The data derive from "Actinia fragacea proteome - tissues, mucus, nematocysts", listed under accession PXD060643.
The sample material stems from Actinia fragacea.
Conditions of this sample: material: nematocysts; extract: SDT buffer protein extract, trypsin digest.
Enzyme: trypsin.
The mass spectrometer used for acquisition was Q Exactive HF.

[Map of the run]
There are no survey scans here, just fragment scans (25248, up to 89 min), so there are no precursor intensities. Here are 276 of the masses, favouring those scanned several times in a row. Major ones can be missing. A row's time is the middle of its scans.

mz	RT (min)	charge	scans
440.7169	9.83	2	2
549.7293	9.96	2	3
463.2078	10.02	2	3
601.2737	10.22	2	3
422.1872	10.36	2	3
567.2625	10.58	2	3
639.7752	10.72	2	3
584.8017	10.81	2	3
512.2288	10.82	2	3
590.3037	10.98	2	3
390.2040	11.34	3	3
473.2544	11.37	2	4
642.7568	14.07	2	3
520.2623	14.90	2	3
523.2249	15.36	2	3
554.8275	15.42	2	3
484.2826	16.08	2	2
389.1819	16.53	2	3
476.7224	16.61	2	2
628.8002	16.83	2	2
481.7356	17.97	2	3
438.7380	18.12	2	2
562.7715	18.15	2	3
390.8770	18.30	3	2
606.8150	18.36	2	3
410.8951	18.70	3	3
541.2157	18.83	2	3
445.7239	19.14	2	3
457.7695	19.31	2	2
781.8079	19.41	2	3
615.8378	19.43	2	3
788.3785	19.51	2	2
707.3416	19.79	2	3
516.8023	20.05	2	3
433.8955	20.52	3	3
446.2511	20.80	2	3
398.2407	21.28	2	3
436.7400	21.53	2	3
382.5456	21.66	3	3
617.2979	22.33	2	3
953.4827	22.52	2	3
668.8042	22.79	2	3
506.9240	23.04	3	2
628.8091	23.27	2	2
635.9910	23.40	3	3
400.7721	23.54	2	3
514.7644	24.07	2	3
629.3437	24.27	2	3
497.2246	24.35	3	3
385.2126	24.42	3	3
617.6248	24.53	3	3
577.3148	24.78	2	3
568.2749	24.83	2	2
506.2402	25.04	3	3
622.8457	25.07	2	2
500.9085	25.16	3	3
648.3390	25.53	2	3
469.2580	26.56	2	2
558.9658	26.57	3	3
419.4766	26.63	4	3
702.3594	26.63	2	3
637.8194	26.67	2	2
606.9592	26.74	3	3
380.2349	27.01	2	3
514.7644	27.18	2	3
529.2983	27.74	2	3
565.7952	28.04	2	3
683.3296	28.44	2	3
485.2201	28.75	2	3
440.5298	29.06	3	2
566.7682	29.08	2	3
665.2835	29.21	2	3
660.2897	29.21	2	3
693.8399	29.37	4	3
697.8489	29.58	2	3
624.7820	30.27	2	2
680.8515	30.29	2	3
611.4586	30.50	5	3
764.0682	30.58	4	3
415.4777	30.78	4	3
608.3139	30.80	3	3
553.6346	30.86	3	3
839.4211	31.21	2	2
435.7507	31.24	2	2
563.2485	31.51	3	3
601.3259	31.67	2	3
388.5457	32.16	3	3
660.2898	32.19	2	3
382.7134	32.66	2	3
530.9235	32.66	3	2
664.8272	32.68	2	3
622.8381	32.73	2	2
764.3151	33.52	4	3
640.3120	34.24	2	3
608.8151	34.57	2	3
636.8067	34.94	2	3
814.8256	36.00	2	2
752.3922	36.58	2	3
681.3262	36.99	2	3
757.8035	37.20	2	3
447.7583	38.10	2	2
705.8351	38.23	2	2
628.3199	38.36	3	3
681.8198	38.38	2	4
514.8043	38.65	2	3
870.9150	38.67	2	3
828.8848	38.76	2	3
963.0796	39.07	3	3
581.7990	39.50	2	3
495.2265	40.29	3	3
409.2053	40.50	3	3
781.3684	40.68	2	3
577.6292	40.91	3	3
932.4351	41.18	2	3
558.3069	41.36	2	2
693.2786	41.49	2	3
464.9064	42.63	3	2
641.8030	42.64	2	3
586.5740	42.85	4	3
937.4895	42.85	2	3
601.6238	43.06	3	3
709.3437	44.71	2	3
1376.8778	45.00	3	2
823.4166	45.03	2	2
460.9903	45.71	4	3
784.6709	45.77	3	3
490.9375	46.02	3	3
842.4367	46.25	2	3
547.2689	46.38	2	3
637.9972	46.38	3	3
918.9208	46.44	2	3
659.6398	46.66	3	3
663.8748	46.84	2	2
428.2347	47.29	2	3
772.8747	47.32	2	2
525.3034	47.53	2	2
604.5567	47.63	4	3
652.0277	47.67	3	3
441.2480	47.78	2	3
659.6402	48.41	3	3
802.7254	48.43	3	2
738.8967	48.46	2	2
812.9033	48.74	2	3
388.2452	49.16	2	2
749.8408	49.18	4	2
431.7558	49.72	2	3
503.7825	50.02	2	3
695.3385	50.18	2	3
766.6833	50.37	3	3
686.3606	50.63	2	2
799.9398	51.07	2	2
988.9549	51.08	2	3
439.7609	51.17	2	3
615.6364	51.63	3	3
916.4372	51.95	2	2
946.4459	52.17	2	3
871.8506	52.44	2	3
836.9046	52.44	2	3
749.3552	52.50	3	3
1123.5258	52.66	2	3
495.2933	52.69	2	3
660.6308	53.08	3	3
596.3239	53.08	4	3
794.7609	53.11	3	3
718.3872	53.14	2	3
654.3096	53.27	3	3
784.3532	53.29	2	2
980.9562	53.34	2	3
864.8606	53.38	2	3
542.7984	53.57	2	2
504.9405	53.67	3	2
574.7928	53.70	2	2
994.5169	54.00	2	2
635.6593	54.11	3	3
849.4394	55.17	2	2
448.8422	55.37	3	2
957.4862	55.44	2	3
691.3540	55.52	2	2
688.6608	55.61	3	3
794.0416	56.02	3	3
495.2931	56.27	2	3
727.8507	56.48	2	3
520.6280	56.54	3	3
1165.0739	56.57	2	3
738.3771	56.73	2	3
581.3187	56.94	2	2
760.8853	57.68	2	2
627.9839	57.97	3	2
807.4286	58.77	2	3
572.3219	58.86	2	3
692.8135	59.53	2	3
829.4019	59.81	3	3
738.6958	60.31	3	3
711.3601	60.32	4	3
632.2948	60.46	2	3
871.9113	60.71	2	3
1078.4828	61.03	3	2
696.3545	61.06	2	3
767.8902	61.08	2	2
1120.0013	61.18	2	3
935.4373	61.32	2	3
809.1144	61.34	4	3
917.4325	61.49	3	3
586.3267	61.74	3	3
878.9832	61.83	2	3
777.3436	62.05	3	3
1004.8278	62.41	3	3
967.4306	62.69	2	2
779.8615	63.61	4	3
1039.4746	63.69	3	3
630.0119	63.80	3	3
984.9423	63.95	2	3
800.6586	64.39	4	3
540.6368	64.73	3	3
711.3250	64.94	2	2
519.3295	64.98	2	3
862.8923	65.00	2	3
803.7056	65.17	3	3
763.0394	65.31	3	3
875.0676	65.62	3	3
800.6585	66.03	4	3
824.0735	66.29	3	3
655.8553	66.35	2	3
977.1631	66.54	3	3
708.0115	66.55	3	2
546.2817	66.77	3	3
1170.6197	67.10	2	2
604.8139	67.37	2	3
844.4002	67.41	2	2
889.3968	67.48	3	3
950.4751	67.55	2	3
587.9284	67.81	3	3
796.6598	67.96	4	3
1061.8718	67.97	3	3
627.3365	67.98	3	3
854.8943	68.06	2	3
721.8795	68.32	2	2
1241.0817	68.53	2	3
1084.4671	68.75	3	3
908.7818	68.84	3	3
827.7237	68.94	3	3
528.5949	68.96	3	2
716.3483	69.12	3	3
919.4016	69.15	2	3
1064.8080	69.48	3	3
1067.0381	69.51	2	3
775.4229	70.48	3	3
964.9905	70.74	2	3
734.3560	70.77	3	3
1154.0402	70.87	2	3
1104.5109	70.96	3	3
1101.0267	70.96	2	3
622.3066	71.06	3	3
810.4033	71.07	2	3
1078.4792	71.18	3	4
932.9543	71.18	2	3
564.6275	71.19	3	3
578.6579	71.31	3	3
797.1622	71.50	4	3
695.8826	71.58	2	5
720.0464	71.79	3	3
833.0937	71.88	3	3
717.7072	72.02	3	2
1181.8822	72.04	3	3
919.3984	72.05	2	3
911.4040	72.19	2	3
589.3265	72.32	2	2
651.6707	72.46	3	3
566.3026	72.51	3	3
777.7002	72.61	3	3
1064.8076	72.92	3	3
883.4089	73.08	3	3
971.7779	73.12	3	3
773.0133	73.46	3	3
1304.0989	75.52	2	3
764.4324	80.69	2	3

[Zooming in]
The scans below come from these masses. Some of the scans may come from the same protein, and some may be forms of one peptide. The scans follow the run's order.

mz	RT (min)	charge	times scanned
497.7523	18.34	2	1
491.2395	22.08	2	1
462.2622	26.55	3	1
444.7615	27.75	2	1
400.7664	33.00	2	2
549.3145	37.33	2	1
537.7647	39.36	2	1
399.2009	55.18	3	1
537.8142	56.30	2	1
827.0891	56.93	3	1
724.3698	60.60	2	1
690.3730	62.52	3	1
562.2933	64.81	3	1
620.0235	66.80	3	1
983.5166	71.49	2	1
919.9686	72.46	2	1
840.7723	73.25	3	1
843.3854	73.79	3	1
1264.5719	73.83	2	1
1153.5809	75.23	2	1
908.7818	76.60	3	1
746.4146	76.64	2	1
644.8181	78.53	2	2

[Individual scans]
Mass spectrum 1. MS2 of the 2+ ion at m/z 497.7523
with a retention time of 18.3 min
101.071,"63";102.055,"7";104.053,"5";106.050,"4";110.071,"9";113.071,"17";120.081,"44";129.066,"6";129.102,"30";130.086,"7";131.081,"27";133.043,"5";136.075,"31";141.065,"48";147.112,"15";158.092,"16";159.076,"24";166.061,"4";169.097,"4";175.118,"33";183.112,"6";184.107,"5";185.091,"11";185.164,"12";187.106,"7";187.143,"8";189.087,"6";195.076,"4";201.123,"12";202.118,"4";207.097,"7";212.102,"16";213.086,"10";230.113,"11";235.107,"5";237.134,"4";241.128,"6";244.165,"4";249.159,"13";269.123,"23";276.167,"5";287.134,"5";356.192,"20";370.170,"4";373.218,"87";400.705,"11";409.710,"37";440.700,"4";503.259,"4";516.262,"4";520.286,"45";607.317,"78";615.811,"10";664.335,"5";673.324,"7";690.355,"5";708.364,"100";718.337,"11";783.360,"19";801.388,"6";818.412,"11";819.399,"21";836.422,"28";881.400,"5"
Best candidate: GTQTSFPTR, probability 0.99
Matched peaks:
708.36 → y6
373.22 → y3
607.32 → y5
101.07 → imm Q
141.07 → b2-H2O
520.29 → y4
120.08 → imm F
409.71 → y7-H2O(2+)
175.12 → y1
836.42 → y7
131.08 → a2
159.08 → b2
269.12 → b3-H2O
819.40 → y7-NH3
356.19 → y3-NH3
158.09 → y1-NH3
212.10 → internal-TQ-H2O
818.41 → y7-H2O
230.11 → internal-TQ
189.09 → internal-TS
287.13 → b3
690.36 → y6-H2O
235.11 → internal-SF
276.17 → y2
202.12 → internal-TQ-CO
370.17 → b4-H2O
503.26 → y4-NH3

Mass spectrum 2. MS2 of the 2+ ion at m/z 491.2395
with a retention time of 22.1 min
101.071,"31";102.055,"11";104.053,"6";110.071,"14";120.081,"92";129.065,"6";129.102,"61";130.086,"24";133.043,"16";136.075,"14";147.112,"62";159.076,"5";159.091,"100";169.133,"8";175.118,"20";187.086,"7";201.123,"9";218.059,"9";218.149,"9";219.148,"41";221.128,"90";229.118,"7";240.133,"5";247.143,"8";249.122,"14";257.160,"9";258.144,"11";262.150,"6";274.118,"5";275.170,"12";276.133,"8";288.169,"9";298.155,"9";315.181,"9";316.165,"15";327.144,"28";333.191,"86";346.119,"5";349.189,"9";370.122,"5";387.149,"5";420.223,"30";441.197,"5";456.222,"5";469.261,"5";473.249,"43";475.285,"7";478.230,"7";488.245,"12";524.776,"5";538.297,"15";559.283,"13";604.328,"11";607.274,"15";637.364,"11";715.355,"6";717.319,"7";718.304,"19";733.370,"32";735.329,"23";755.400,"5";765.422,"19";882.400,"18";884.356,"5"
Best candidate: VFQEEMAK, probability 0.99
Matched peaks:
120.08 → imm F
147.11 → y1
129.10 → y1-H2O
219.15 → a2
101.07 → imm Q
130.09 → y1-NH3
735.33 → y6
718.30 → y6-NH3
882.40 → y7
607.27 → y5
102.06 → imm E
349.19 → y3
218.15 → y2
201.12 → y2-NH3
247.14 → b2
478.23 → y4
717.32 → y6-H2O
104.05 → imm M
387.15 → internal-QEE
Likely co-fragmented peptide: GC(cam)QVYLSR/2 at m/z 491.74, with y1 175.12, b2 218.06, y2 262.15, b3 346.12, y4 538.30, y5 637.36, y6 765.42

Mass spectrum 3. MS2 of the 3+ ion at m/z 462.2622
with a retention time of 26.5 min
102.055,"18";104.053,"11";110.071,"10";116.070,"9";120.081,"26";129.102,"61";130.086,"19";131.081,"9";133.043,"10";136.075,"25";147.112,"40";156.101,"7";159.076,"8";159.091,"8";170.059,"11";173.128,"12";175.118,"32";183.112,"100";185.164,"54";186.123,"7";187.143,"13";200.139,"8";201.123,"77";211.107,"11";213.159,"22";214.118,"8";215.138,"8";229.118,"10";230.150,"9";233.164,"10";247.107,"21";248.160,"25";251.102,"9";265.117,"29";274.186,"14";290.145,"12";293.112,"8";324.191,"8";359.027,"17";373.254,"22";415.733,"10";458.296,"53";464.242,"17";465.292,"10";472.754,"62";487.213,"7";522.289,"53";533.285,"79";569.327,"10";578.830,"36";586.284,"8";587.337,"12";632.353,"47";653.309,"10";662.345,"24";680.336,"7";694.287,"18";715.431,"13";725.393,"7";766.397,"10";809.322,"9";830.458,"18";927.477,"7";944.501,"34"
Best candidate: EVLVNDKEPLTK, probability 0.99
Matched peaks:
201.12 → a2
472.75 → y8(2+)
129.10 → y1-H2O
185.16 → internal-VL-CO
522.29 → y9(2+)
458.30 → y4
147.11 → y1
578.83 → y10(2+)
944.50 → y8
248.16 → y2
213.16 → internal-VL
130.09 → y1-NH3
830.46 → y7
102.06 → a1
464.24 → b8(2+)
715.43 → y6
187.14 → internal-LT-CO
587.34 → y5
211.11 → b2-H2O
569.33 → y5-H2O
653.31 → b6-NH3
229.12 → b2
415.73 → y7(2+)
116.07 → y2-NH3(2+)
230.15 → y2-H2O
324.19 → b3-H2O
214.12 → internal-VN
215.14 → internal-LT
186.12 → internal-VN-CO
487.21 → internal-NDKE
927.48 → b8

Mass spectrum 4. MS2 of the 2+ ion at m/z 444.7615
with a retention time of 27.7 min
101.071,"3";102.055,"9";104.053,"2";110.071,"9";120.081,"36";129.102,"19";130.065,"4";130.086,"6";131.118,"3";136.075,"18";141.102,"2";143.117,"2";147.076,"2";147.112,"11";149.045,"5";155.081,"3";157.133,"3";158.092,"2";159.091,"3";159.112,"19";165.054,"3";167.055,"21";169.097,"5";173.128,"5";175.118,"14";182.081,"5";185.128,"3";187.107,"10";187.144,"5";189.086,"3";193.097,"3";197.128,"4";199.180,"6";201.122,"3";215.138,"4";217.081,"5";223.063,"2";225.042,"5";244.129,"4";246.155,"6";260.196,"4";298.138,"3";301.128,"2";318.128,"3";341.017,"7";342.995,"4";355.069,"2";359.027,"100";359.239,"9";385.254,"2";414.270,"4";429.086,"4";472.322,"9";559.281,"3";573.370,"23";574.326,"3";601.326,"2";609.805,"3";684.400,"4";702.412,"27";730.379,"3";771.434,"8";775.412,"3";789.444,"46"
Best candidate: VSETLLAR, probability 0.99
Matched peaks:
789.44 → y7
702.41 → y6
573.37 → y5
159.11 → a2
175.12 → y1
187.11 → b2
472.32 → y4
359.24 → y3
102.06 → imm E
771.43 → y7-H2O
246.16 → y2
169.10 → b2-H2O
684.40 → y6-H2O
298.14 → b3-H2O
318.13 → internal-SET
158.09 → y1-NH3

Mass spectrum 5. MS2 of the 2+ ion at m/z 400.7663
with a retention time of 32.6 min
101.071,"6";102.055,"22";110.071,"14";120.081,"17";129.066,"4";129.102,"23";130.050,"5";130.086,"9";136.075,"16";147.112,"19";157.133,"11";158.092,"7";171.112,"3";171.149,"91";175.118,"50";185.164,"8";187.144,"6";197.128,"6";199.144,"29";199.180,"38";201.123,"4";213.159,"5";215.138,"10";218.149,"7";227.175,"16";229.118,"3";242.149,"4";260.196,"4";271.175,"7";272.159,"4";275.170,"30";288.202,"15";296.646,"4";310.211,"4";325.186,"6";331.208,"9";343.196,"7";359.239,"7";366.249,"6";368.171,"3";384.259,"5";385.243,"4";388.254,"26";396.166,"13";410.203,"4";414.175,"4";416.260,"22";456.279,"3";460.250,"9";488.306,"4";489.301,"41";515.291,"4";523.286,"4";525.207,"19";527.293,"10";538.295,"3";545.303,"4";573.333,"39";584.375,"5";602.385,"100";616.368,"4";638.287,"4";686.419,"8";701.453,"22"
Best candidate: VVITLGAK, probability 0.99
Matched peaks:
602.39 → y6
171.15 → a2
489.30 → y5
275.17 → y3
199.14 → b2
388.25 → y4
129.10 → y1-H2O
701.45 → y7
147.11 → y1
215.14 → internal-IT
130.09 → y1-NH3
185.16 → internal-VI-CO
343.20 → internal-TLGA
218.15 → y2
187.14 → internal-IT-CO
197.13 → internal-IT-H2O
101.07 → internal-GA-CO
584.38 → y6-H2O
213.16 → internal-VI
201.12 → y2-NH3
272.16 → internal-TLG
385.24 → internal-ITLG
242.15 → internal-LGA
129.07 → internal-GA
171.11 → internal-LG

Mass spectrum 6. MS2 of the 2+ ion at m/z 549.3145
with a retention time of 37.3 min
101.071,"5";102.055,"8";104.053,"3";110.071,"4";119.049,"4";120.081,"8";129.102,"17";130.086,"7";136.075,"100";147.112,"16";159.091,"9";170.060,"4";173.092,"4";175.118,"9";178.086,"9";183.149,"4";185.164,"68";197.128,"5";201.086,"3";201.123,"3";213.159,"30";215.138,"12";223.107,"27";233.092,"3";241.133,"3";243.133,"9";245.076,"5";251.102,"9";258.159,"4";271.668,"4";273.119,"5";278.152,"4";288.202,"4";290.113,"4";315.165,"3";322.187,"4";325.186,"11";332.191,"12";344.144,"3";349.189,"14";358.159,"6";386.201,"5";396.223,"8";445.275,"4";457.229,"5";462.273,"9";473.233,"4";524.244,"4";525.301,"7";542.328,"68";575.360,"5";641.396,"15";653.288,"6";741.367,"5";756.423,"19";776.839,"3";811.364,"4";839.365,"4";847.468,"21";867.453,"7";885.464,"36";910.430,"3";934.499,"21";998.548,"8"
Best candidate: VLEDVPLNAK, probability 0.99
Matched peaks:
185.16 → a2
542.33 → y5
885.46 → y8
213.16 → b2
756.42 → y7
129.10 → y1-H2O
147.11 → y1
641.40 → y6
215.14 → internal-LE-CO
332.19 → y3
325.19 → internal-PLN
243.13 → internal-LE
396.22 → internal-PLNA
102.06 → imm E
998.55 → y9
525.30 → y5-NH3
130.09 → y1-NH3
867.45 → y8-H2O
358.16 → internal-LED
197.13 → internal-VP
245.08 → internal-ED
457.23 → b4
271.67 → y5(2+)
445.28 → y4
201.12 → y2-NH3
315.17 → y3-NH3
344.14 → internal-EDV

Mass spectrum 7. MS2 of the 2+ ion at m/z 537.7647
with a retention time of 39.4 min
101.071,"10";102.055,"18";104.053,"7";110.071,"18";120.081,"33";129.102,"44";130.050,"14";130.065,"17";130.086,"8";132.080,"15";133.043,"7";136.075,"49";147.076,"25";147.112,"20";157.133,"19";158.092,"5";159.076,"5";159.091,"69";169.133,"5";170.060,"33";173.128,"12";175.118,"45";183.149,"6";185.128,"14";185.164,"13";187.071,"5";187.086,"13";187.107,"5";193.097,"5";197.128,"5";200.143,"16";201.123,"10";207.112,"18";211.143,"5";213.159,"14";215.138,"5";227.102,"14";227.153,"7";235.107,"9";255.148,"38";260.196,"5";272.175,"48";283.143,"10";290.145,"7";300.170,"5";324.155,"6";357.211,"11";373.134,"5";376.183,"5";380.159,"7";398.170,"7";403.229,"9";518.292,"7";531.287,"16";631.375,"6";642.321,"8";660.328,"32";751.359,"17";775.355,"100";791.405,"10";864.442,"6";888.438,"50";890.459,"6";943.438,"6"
Best candidate: none found

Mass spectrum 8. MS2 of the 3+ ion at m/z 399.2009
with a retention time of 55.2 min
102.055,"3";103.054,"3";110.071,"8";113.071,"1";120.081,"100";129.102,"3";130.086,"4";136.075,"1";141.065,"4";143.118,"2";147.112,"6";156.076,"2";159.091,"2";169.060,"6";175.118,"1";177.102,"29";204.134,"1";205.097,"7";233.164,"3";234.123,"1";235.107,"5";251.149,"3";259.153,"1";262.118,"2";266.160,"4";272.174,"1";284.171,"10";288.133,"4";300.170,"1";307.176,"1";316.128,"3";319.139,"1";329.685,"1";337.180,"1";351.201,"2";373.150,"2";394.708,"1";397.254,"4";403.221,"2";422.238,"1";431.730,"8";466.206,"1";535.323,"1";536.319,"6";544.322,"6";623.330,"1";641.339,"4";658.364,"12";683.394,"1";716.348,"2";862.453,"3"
Best candidate: EGFGFNFLHK, probability 0.99
Matched peaks:
120.08 → imm F
177.10 → internal-GF-CO
658.36 → y5
284.17 → y2
431.73 → y7(2+)
110.07 → imm H
205.10 → internal-GF
147.11 → y1
169.06 → b2-H2O
544.32 → y4
266.16 → y2-H2O
641.34 → y5-NH3
397.25 → y3
130.09 → y1-NH3
862.45 → y7
129.10 → y1-H2O
316.13 → b3-H2O
251.15 → internal-LH
102.06 → a1
262.12 → internal-FN
403.22 → y6(2+)
373.15 → b4-H2O
234.12 → internal-FN-CO
394.71 → y6-NH3(2+)
319.14 → internal-GFN
329.69 → y5(2+)
466.21 → internal-FGFN
337.18 → y8(3+)

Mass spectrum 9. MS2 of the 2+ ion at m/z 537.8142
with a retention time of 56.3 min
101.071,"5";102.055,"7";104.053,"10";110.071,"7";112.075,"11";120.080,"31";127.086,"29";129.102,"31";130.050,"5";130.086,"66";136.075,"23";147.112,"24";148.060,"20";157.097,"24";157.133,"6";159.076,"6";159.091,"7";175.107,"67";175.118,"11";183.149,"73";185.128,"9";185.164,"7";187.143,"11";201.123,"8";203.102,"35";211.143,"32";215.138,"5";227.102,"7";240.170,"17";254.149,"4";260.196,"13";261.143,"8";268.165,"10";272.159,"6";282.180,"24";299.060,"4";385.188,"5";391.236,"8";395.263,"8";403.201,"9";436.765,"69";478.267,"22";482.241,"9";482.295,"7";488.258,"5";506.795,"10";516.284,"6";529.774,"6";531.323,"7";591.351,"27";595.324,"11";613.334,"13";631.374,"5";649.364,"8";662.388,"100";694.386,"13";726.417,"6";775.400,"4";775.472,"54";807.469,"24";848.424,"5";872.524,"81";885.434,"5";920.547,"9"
Best candidate: TTPLALSMLK, probability 0.99
Matched peaks:
662.39 → y6
872.52 → y8
183.15 → internal-PL-CO
436.77 → y8(2+)
175.11 → a2
130.09 → y1-NH3
775.47 → y7
203.10 → b2
211.14 → internal-PL
129.10 → y1-H2O
591.35 → y5
282.18 → internal-PLA
147.11 → y1
478.27 → y4
613.33 → internal-PLALSM
260.20 → y2
104.05 → imm M
403.20 → internal-ALSM
185.13 → internal-LA
201.12 → internal-LS
395.26 → internal-PLAL
391.24 → y3
482.30 → internal-PLALS
157.13 → internal-LA-CO
272.16 → a3

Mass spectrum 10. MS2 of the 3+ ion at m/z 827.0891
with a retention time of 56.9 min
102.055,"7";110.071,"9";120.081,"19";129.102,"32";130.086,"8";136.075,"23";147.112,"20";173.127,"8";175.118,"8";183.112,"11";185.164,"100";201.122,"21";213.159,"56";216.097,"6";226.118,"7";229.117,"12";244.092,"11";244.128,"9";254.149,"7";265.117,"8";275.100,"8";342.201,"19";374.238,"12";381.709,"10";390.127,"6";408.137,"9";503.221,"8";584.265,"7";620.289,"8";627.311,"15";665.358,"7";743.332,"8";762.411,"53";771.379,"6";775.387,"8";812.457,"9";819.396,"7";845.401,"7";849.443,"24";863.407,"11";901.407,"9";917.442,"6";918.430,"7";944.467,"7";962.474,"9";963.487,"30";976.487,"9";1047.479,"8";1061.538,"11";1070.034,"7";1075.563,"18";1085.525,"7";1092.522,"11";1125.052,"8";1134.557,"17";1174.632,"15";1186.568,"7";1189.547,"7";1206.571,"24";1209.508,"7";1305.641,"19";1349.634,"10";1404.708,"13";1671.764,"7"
Best candidate: LVEYDIDKVVVNENSPYQNIK, probability 0.90
Matched peaks:
185.16 → a2
213.16 → b2
762.41 → y6
129.10 → y1-H2O
963.49 → y8
1206.57 → y10
849.44 → y7
136.08 → imm Y
201.12 → internal-VE-CO
147.11 → y1
1305.64 → y11
342.20 → b3
1075.56 → b9
1174.63 → b10
1404.71 → y12
229.12 → internal-VE
374.24 → y3
244.09 → internal-NE
1092.52 → y9
381.71 → y6(2+)
976.49 → b8
408.14 → internal-EYD
244.13 → internal-DK
620.29 → b5
130.09 → y1-NH3
503.22 → internal-PYQN
1125.05 → y19-H2O(2+)
102.06 → imm E
1189.55 → y10-NH3
665.36 → y5
390.13 → internal-EYD-H2O
216.10 → internal-NE-CO

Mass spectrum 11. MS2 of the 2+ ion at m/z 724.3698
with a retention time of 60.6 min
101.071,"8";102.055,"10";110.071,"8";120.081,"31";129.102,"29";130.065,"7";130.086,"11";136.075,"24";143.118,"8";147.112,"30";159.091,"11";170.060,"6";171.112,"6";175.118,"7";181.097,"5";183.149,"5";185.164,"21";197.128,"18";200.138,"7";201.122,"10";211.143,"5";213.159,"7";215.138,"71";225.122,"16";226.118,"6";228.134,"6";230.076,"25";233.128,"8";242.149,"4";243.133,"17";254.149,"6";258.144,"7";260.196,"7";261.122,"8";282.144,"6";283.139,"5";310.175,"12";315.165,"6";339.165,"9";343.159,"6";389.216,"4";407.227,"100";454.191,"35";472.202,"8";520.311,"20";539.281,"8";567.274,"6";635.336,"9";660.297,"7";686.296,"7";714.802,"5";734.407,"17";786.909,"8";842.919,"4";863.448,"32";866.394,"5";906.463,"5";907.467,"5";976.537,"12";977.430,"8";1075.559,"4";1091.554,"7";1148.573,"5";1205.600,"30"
Best candidate: ELGGDIEVDIPYK, probability 0.99
Matched peaks:
407.23 → y3
215.14 → a2
454.19 → b5-H2O
863.45 → y7
147.11 → y1
1205.60 → y11
129.10 → y1-H2O
230.08 → internal-GGD
136.08 → imm Y
520.31 → y4
243.13 → b2
734.41 → y6
225.12 → b2-H2O
310.18 → y2
976.54 → y8
130.09 → y1-NH3
102.06 → a1
339.17 → b4-H2O
635.34 → y5
233.13 → internal-PY-CO
261.12 → internal-PY
472.20 → b5
143.12 → internal-LG-CO
1091.55 → y9
567.27 → b6-H2O
282.14 → b3-H2O
343.16 → internal-LGGD
171.11 → internal-LG
228.13 → internal-LGG
211.14 → internal-IP
183.15 → internal-IP-CO
1148.57 → y10
389.22 → y3-H2O

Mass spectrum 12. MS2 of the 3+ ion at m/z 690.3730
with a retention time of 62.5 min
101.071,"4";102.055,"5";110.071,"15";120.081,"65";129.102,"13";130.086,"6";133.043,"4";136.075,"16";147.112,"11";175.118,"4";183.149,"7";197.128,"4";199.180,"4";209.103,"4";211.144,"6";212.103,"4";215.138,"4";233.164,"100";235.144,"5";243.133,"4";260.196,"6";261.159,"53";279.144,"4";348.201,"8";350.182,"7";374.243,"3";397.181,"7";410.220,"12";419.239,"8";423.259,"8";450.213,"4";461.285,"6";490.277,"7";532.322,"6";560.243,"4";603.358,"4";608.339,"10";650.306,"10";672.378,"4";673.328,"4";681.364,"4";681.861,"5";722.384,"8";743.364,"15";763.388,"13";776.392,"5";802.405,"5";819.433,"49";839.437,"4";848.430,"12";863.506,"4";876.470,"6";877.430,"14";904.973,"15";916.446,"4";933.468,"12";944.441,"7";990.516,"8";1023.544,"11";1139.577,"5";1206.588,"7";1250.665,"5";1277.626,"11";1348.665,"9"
Best candidate: FILPIHAAC(cam)INPNGQYLK, probability 0.99
Matched peaks:
233.16 → a2
120.08 → imm F
261.16 → b2
819.43 → y7
136.08 → imm Y
743.36 → y13(2+)
110.07 → imm H
904.97 → y16(2+)
129.10 → y1-H2O
933.47 → y8
410.22 → y7(2+)
848.43 → y15(2+)
1277.63 → y11
147.11 → y1
1023.54 → b9
650.31 → internal-PIHAAC(cam)
608.34 → y5
1348.67 → y12
423.26 → y3
722.38 → y6
419.24 → internal-PIHA
348.20 → internal-PIH
490.28 → internal-PIHAA
1206.59 → y10
183.15 → internal-LP-CO
397.18 → internal-PNGQ
260.20 → y2
211.14 → internal-LP
130.09 → y1-NH3
461.29 → internal-LPIH
1250.67 → b11
802.41 → y7-NH3
916.45 → y8-NH3
863.51 → b8
673.33 → internal-PNGQYL
101.07 → imm Q
209.10 → internal-HA
212.10 → internal-NP
560.24 → internal-PNGQY
133.04 → imm C(cam)
374.24 → b3

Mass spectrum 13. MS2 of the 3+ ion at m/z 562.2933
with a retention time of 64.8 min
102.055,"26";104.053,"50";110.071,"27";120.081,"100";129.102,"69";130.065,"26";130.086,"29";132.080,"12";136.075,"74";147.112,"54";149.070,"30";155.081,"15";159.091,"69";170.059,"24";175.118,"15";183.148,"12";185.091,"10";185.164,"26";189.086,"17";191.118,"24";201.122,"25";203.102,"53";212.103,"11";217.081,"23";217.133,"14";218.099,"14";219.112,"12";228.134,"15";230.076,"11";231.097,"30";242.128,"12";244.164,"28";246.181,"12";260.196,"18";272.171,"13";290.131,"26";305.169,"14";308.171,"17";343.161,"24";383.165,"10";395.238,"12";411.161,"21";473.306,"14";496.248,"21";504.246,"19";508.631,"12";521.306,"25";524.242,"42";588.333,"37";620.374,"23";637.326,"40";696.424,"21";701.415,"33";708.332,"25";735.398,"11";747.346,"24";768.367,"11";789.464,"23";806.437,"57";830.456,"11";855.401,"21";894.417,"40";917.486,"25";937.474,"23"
Best candidate: SEGHLIMSEIDNLVK, probability 0.99
Matched peaks:
129.10 → y1-H2O
147.11 → y1
104.05 → imm M
524.24 → b5
637.33 → b6
588.33 → y5
701.42 → y6
130.09 → y1-NH3
110.07 → imm H
102.06 → imm E
917.49 → y8
343.16 → internal-IDN
217.08 → b2
855.40 → b8
411.16 → b4
496.25 → a5
189.09 → a2
308.17 → internal-GHL
473.31 → y4
246.18 → y2
768.37 → b7
830.46 → y7
383.17 → a4

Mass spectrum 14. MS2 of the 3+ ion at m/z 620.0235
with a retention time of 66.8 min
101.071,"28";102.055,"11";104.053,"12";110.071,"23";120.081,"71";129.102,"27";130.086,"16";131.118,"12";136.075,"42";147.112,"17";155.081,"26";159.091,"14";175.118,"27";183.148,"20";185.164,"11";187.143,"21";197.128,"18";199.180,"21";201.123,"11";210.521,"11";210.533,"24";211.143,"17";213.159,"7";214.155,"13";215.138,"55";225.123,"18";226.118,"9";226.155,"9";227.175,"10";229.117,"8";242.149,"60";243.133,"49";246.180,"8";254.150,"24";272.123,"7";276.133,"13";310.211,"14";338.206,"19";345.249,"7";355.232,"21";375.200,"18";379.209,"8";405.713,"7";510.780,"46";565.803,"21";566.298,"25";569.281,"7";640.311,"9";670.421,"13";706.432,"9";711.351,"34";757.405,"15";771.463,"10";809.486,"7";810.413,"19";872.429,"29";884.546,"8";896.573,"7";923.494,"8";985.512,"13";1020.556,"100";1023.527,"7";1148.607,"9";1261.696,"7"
Best candidate: ELIQILQPLVAAHQER, probability 0.99
Matched peaks:
1020.56 → y9
242.15 → internal-IQ
215.14 → a2
243.13 → b2
510.78 → y9(2+)
711.35 → y6
101.07 → imm Q
175.12 → y1
566.30 → y10-NH3(2+)
110.07 → imm H
355.23 → internal-LIQ
565.80 → y10-H2O(2+)
199.18 → internal-LI-CO
183.15 → internal-PL-CO
810.41 → y7
338.21 → b3-H2O
225.12 → b2-H2O
211.14 → internal-PL
310.21 → internal-PLV
276.13 → y4-H2O(2+)
214.16 → internal-IQ-CO
185.16 → internal-LV-CO
102.06 → a1
227.18 → internal-LI
640.31 → y5
1148.61 → y10
226.12 → internal-QP
923.49 → y8
379.21 → internal-VAAH
405.71 → y7(2+)
569.28 → y4
1261.70 → y11
213.16 → internal-LV

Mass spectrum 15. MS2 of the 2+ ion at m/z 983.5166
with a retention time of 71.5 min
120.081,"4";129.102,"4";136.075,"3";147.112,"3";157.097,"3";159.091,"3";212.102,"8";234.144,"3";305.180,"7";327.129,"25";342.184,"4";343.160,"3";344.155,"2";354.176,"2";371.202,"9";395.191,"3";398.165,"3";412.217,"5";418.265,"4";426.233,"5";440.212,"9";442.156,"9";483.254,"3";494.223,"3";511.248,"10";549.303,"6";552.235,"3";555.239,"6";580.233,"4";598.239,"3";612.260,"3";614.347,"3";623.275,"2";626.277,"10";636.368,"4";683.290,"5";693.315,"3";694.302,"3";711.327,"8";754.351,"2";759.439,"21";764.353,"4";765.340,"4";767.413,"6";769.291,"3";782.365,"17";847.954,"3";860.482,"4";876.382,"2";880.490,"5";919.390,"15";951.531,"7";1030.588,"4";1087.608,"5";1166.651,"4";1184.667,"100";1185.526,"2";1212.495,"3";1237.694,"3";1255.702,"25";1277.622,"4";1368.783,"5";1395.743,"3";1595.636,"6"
Best candidate: GVDPNDLAPGGLTPIMIASK, probability 0.99
Matched peaks:
1184.67 → y12
327.13 → internal-DPN
1255.70 → y13
759.44 → y7
782.37 → b8
511.25 → internal-PNDLA
440.21 → internal-PNDL
442.16 → internal-DPND
711.33 → b7
212.10 → internal-PN
305.18 → y3
549.30 → y5
1087.61 → y11
1368.78 → y14
426.23 → internal-PGGLT
860.48 → y8
418.27 → y4
1166.65 → y12-H2O
765.34 → b8-NH3
580.23 → b6-H2O
764.35 → b8-H2O
129.10 → a2
1030.59 → y10
342.18 → internal-PIM
693.32 → b7-H2O
234.14 → y2
1237.69 → y13-H2O
147.11 → y1
847.95 → y17(2+)
157.10 → b2
343.16 → internal-NDL
598.24 → b6
694.30 → b7-NH3

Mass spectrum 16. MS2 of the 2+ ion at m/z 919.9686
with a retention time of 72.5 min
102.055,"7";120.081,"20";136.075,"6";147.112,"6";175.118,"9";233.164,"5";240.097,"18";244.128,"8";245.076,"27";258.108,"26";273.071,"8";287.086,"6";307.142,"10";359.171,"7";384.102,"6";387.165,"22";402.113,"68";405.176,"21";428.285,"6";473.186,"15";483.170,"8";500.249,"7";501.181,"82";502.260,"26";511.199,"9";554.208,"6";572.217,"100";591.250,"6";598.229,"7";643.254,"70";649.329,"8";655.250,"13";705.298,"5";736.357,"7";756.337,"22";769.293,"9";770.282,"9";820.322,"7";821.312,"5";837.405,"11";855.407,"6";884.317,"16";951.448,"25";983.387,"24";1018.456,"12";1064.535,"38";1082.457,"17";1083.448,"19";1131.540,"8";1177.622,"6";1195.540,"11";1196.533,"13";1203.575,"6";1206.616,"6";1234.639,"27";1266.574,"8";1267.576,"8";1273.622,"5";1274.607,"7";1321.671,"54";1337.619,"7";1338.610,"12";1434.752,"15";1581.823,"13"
Best candidate: EQFISGILNTSFPTER, probability 0.99
Matched peaks:
1321.67 → y12
1064.54 → y9
1234.64 → y11
258.11 → b2
502.26 → y4
951.45 → y8
387.17 → b3-H2O
405.18 → b3
120.08 → imm F
240.10 → b2-H2O
1581.82 → y14
837.41 → y7
175.12 → y1
649.33 → y5
736.36 → y6
500.25 → b4-H2O
102.06 → a1
1177.62 → y10

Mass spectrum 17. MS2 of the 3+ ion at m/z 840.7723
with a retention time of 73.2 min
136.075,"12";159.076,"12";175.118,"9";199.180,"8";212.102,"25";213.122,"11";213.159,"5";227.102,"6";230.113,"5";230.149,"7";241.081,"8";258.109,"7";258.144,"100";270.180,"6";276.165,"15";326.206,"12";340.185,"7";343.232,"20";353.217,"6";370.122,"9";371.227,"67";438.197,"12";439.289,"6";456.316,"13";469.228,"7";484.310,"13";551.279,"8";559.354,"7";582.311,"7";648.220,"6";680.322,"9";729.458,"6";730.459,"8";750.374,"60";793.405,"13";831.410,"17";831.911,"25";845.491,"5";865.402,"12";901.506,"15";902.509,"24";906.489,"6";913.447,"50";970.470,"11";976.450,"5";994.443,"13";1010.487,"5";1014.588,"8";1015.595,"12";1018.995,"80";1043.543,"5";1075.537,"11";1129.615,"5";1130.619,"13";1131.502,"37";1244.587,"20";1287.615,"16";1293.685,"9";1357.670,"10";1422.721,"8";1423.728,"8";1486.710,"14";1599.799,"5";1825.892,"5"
Best candidate: TGVLIPNPEIELLHEDPTFETR, probability 0.99
Matched peaks:
258.14 → b3
1019.00 → y17(2+)
371.23 → b4
750.37 → y6
913.45 → y15(2+)
1131.50 → y9
212.10 → internal-PN
1244.59 → y10
343.23 → a4
276.17 → y2
1486.71 → y12
994.44 → y8
484.31 → b5
456.32 → a5
159.08 → b2
438.20 → internal-PNPE
865.40 → y7
970.47 → y16(2+)
1075.54 → y18(2+)
1357.67 → y11
680.32 → internal-PNPEIE
175.12 → y1
551.28 → internal-PNPEI
582.31 → internal-PEIEL
230.15 → a3
340.19 → internal-PEI
469.23 → internal-PEIE
227.10 → internal-PE
353.22 → b4-H2O
270.18 → internal-GVL
1825.89 → y15
1010.49 → y17-NH3(2+)
1599.80 → y13
213.16 → internal-VL

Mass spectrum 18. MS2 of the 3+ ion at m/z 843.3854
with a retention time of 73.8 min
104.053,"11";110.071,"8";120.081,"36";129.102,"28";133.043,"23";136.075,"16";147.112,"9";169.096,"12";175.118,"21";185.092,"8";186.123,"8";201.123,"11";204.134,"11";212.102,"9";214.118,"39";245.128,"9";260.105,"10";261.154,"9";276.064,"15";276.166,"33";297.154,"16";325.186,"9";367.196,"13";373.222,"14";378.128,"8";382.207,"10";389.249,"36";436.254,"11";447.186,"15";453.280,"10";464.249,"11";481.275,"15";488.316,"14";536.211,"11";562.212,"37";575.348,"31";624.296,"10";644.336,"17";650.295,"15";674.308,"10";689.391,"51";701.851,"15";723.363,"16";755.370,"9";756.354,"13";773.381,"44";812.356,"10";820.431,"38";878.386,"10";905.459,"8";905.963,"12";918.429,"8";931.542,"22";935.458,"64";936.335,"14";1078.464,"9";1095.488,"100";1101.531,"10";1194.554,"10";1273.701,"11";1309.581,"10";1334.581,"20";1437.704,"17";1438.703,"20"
Best candidate: VGPNLYEPSFDDVC(cam)DMNSVITR, probability 0.99
Matched peaks:
1095.49 → y9
935.46 → y8
689.39 → y6
773.38 → b7
820.43 → y7
562.21 → internal-PSFDD
120.08 → imm F
389.25 → y3
276.17 → y2
575.35 → y5
129.10 → a2
133.04 → imm C(cam)
175.12 → y1
1334.58 → b12
644.34 → b6
136.08 → imm Y
276.06 → internal-C(cam)D
447.19 → internal-PSFD
481.28 → b5
488.32 → y4
756.35 → b7-NH3
464.25 → b5-NH3
104.05 → imm M
382.21 → internal-GPNL
1309.58 → y11
453.28 → a5
878.39 → y15(2+)
1194.55 → y10
260.11 → internal-VC(cam)
325.19 → internal-PNL
755.37 → b7-H2O
212.10 → internal-PN
1078.46 → y9-NH3
186.12 → y3-H2O(2+)
185.09 → internal-PS
918.43 → y8-NH3
378.13 → internal-FDD

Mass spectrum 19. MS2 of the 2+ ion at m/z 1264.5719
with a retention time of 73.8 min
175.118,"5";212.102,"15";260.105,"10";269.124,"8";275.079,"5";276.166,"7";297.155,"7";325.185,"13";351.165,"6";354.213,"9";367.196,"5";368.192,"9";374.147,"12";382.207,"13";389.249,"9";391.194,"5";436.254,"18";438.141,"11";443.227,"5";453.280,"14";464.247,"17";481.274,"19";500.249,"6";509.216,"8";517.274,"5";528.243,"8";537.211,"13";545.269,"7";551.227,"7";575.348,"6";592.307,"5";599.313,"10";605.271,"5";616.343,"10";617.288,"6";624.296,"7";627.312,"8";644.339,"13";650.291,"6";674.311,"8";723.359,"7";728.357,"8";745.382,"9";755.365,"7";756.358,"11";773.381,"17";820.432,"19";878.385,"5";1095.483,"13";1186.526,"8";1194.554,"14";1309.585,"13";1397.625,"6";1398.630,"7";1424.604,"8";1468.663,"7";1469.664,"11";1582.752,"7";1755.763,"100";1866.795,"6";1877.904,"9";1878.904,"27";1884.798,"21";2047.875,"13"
Same neutral mass as scan 18, at another charge and at about the same time. Shared peaks include scan 18's y2, y3, y5, y7, y9, y10, y11 and y15(2+).
Best candidate: VGPNLYEPSFDDVC(cam)DMNSVITR, probability 0.99
Matched peaks:
1755.76 → y15
1884.80 → y16
820.43 → y7
481.27 → b5
464.25 → b5-NH3
773.38 → b7
212.10 → internal-PN
453.28 → a5
1194.55 → y10
325.19 → internal-PNL
382.21 → internal-GPNL
644.34 → b6
1095.48 → y9
2047.88 → y17
1309.59 → y11
756.36 → b7-NH3
260.11 → internal-VC(cam)
616.34 → a6
368.19 → b4
745.38 → a7
389.25 → y3
1424.60 → y12
627.31 → b6-NH3
1186.53 → y20(2+)
269.12 → internal-GPN
755.37 → b7-H2O
276.17 → y2
1866.80 → y16-H2O
575.35 → y5
351.17 → b4-NH3
617.29 → internal-PNLYE
175.12 → y1
878.39 → y15(2+)
391.19 → internal-NLY

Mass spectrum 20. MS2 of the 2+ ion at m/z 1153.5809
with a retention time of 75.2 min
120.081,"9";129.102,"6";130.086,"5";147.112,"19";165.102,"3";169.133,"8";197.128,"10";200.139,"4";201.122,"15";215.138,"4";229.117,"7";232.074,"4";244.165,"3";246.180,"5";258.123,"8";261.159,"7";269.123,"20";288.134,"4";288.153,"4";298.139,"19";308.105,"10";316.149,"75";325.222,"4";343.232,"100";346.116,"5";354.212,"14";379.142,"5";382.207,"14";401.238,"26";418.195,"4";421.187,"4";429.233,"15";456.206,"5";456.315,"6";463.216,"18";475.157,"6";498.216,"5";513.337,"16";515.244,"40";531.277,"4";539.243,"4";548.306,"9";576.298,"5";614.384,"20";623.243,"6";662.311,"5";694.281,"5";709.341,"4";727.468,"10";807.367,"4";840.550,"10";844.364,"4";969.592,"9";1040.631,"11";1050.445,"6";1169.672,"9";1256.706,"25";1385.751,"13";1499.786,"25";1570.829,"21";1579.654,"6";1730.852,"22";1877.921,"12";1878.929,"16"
Best candidate: LSDIFC(cam)ANESEAELLTGIPVK, probability 0.99
Matched peaks:
343.23 → y3
316.15 → b3
401.24 → a4
1499.79 → y14
1256.71 → y12
1730.85 → y16
1570.83 → y15
614.38 → y6
298.14 → b3-H2O
147.11 → y1
463.22 → internal-SDIF
513.34 → y5
1878.93 → y17 isotope
429.23 → b4
201.12 → b2
1385.75 → y13
1877.92 → y17
1040.63 → y10
197.13 → internal-PV
840.55 → y8
727.47 → y7
308.11 → internal-FC(cam)
969.59 → y9
548.31 → a5
120.08 → imm F
1169.67 → y11
169.13 → internal-PV-CO
229.12 → internal-DI
261.16 → internal-IF
475.16 → internal-C(cam)ANE
1050.45 → b9
456.32 → y4
129.10 → y1-H2O
130.09 → y1-NH3
246.18 → y2
379.14 → internal-FC(cam)A
346.12 → internal-C(cam)AN
576.30 → b5
232.07 → internal-C(cam)A
215.14 → internal-LT
325.22 → y3-H2O
421.19 → internal-IFC(cam)
807.37 → b7
288.15 → a3

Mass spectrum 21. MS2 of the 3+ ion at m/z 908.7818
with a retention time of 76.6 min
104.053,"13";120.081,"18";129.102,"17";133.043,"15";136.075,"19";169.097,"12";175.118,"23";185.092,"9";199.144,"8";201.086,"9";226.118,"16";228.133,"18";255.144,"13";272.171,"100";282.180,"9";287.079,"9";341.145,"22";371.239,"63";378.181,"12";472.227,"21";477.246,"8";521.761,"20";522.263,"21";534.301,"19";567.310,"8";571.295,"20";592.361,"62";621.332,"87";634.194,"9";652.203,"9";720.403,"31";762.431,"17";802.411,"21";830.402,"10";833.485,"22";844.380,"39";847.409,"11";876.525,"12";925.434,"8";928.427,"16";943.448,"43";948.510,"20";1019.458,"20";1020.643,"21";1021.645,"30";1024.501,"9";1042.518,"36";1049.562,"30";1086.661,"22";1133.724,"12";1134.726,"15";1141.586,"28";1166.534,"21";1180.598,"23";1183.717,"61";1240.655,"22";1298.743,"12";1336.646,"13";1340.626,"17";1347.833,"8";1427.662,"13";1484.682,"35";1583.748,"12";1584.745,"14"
Best candidate: (ac)-AADKGPFDVVVVGSC(cam)MTDLVSYVPR, probability 0.99
Matched peaks:
272.17 → y2
621.33 → y5
371.24 → y3
943.45 → b9
844.38 → b8
1042.52 → b10
1484.68 → y13
720.40 → y6
1049.56 → y9
1141.59 → b11
175.12 → y1
1180.60 → y10
1240.66 → b12
833.49 → y7
472.23 → b9(2+)
522.26 → b10(2+) isotope
948.51 → y8
521.76 → b10(2+)
571.30 → b11(2+)
136.08 → imm Y
534.30 → y4
120.08 → imm F
1340.63 → y11
133.04 → imm C(cam)
1584.75 → y14 isotope
255.14 → y2-NH3
104.05 → imm M
1427.66 → y12
1583.75 → y14
1024.50 → b10-H2O
185.09 → b2
199.14 → internal-VV
925.43 → b9-H2O

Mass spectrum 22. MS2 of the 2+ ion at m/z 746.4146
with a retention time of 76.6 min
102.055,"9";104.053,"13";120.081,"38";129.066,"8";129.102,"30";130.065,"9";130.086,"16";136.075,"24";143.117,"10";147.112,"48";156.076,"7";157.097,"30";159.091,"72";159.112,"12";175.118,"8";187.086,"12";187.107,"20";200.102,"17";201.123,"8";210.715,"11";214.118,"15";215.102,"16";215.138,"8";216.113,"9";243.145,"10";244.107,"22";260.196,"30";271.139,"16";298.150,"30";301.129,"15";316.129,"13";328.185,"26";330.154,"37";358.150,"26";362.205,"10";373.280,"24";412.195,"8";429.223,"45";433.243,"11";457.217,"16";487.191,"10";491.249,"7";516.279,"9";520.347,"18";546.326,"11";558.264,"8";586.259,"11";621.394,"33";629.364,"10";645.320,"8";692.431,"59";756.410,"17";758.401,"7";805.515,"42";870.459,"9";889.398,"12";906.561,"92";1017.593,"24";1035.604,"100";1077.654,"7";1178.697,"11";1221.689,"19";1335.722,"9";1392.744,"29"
Best candidate: VGGGWETLATFLLK, probability 0.99
Matched peaks:
1035.60 → y9
906.56 → y8
159.09 → imm W
692.43 → y6
147.11 → y1
429.22 → a5
805.52 → y7
120.08 → imm F
621.39 → y5
260.20 → y2
157.10 → b2
129.10 → a2
1392.74 → y13
358.15 → internal-GGGW
1017.59 → y9-H2O
373.28 → y3
244.11 → internal-GW
1221.69 → y10
520.35 → y4
130.09 → y1-NH3
457.22 → b5
271.14 → b4
214.12 → b3
301.13 → internal-GGW
316.13 → internal-WE
433.24 → internal-LATF
586.26 → b6
362.21 → internal-TFL
243.15 → a4
1335.72 → y12
216.11 → internal-GW-CO
102.06 → imm E
558.26 → a6
215.14 → internal-TL

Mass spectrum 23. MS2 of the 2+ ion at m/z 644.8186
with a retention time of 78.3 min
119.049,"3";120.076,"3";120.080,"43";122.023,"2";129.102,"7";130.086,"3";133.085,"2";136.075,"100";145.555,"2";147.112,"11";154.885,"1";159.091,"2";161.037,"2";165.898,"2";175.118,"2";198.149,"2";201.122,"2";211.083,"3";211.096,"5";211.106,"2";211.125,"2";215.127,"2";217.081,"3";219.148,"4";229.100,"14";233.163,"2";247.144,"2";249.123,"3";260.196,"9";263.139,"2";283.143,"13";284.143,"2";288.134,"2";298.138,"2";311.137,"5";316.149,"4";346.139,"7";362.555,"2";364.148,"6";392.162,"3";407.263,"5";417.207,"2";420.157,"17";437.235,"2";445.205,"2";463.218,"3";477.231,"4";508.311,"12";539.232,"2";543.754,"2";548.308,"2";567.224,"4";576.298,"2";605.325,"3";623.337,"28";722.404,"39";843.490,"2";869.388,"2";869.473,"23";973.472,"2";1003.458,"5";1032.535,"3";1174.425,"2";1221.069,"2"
Best candidate: unassigned

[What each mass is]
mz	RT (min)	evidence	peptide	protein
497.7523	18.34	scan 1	GTQTSFPTR	Ribokinase (A0A6P8HC99)
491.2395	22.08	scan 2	VFQEEMAK	Nesprin-1-like (A0A6P8J3K3)
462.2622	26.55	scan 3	EVLVNDKEPLTK	Poly [ADP-ribose] polymerase tankyrase-like (A0A6P8IH97)
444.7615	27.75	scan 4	VSETLLAR	Poly [ADP-ribose] polymerase tankyrase-like (A0A6P8IH97)
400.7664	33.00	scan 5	VVITLGAK	Ribokinase (A0A6P8HC99)
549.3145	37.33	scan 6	VLEDVPLNAK	Poly [ADP-ribose] polymerase tankyrase-like (A0A6P8IH97)
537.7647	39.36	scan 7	no label	-
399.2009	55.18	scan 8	EGFGFNFLHK	Poly [ADP-ribose] polymerase tankyrase-like (A0A6P8IH97)
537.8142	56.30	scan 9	TTPLALSMLK	Poly [ADP-ribose] polymerase tankyrase-like (A0A6P8IH97)
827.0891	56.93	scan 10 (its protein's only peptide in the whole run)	LVEYDIDKVVVNENSPYQNIK	Spermine synthase-like (A0A6P8INA0) (rests on one peptide)
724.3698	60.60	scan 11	ELGGDIEVDIPYK	Tryptophan--tRNA ligase, cytoplasmic (A0A6P8HN31)
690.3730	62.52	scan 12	FILPIHAAC(cam)INPNGQYLK	Poly [ADP-ribose] polymerase tankyrase-like (A0A6P8IH97)
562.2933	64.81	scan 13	SEGHLIMSEIDNLVK	Nesprin-1-like (A0A6P8J3K3)
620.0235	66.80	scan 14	ELIQILQPLVAAHQER	Tryptophan--tRNA ligase, cytoplasmic (A0A6P8HN31)
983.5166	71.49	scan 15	GVDPNDLAPGGLTPIMIASK	Poly [ADP-ribose] polymerase tankyrase-like (A0A6P8IH97)
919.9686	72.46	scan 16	EQFISGILNTSFPTER	Nesprin-1-like (A0A6P8J3K3)
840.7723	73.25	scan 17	TGVLIPNPEIELLHEDPTFETR	Poly [ADP-ribose] polymerase tankyrase-like (A0A6P8IH97)
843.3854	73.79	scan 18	VGPNLYEPSFDDVC(cam)DMNSVITR	Poly [ADP-ribose] polymerase tankyrase-like (A0A6P8IH97)
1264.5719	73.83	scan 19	VGPNLYEPSFDDVC(cam)DMNSVITR	Poly [ADP-ribose] polymerase tankyrase-like (A0A6P8IH97)
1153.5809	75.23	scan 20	LSDIFC(cam)ANESEAELLTGIPVK	Ribokinase (A0A6P8HC99)
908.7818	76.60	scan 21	(ac)-AADKGPFDVVVVGSC(cam)MTDLVSYVPR	Ribokinase (A0A6P8HC99)
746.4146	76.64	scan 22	VGGGWETLATFLLK	Nesprin-1-like (A0A6P8J3K3)
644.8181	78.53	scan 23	no label	-

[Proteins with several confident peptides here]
- Scans 1, 5, 20 and 21: 4 peptides of Ribokinase (LOC116291087, A0A6P8HC99, Actinia tenebrosa). These scans cover residues 2-26, 184-204, 224-231 and 298-306 of its 326 residues.
- Scans 2, 13, 16 and 22: 4 peptides of Nesprin-1-like (LOC116308019, A0A6P8J3K3, Actinia tenebrosa). These scans cover residues 12549-12556, 12715-12730, 12769-12783 and 12823-12836 of its 13081 residues.
- Scans 3, 4, 6, 8, 9, 12, 15, 17, 18 and 19: 9 peptides of Poly [ADP-ribose] polymerase tankyrase-like (LOC116301320, A0A6P8IH97, Actinia tenebrosa). These scans cover residues 152-161, 171-192, 311-332, 525-546, 561-578, 617-636, 815-824 and 861-868 of its 973 residues.
- Scans 11 and 14: 2 peptides of Tryptophan--tRNA ligase, cytoplasmic (LOC116294334, A0A6P8HN31, Actinia tenebrosa). These scans cover residues 352-364 and 396-411 of its 440 residues.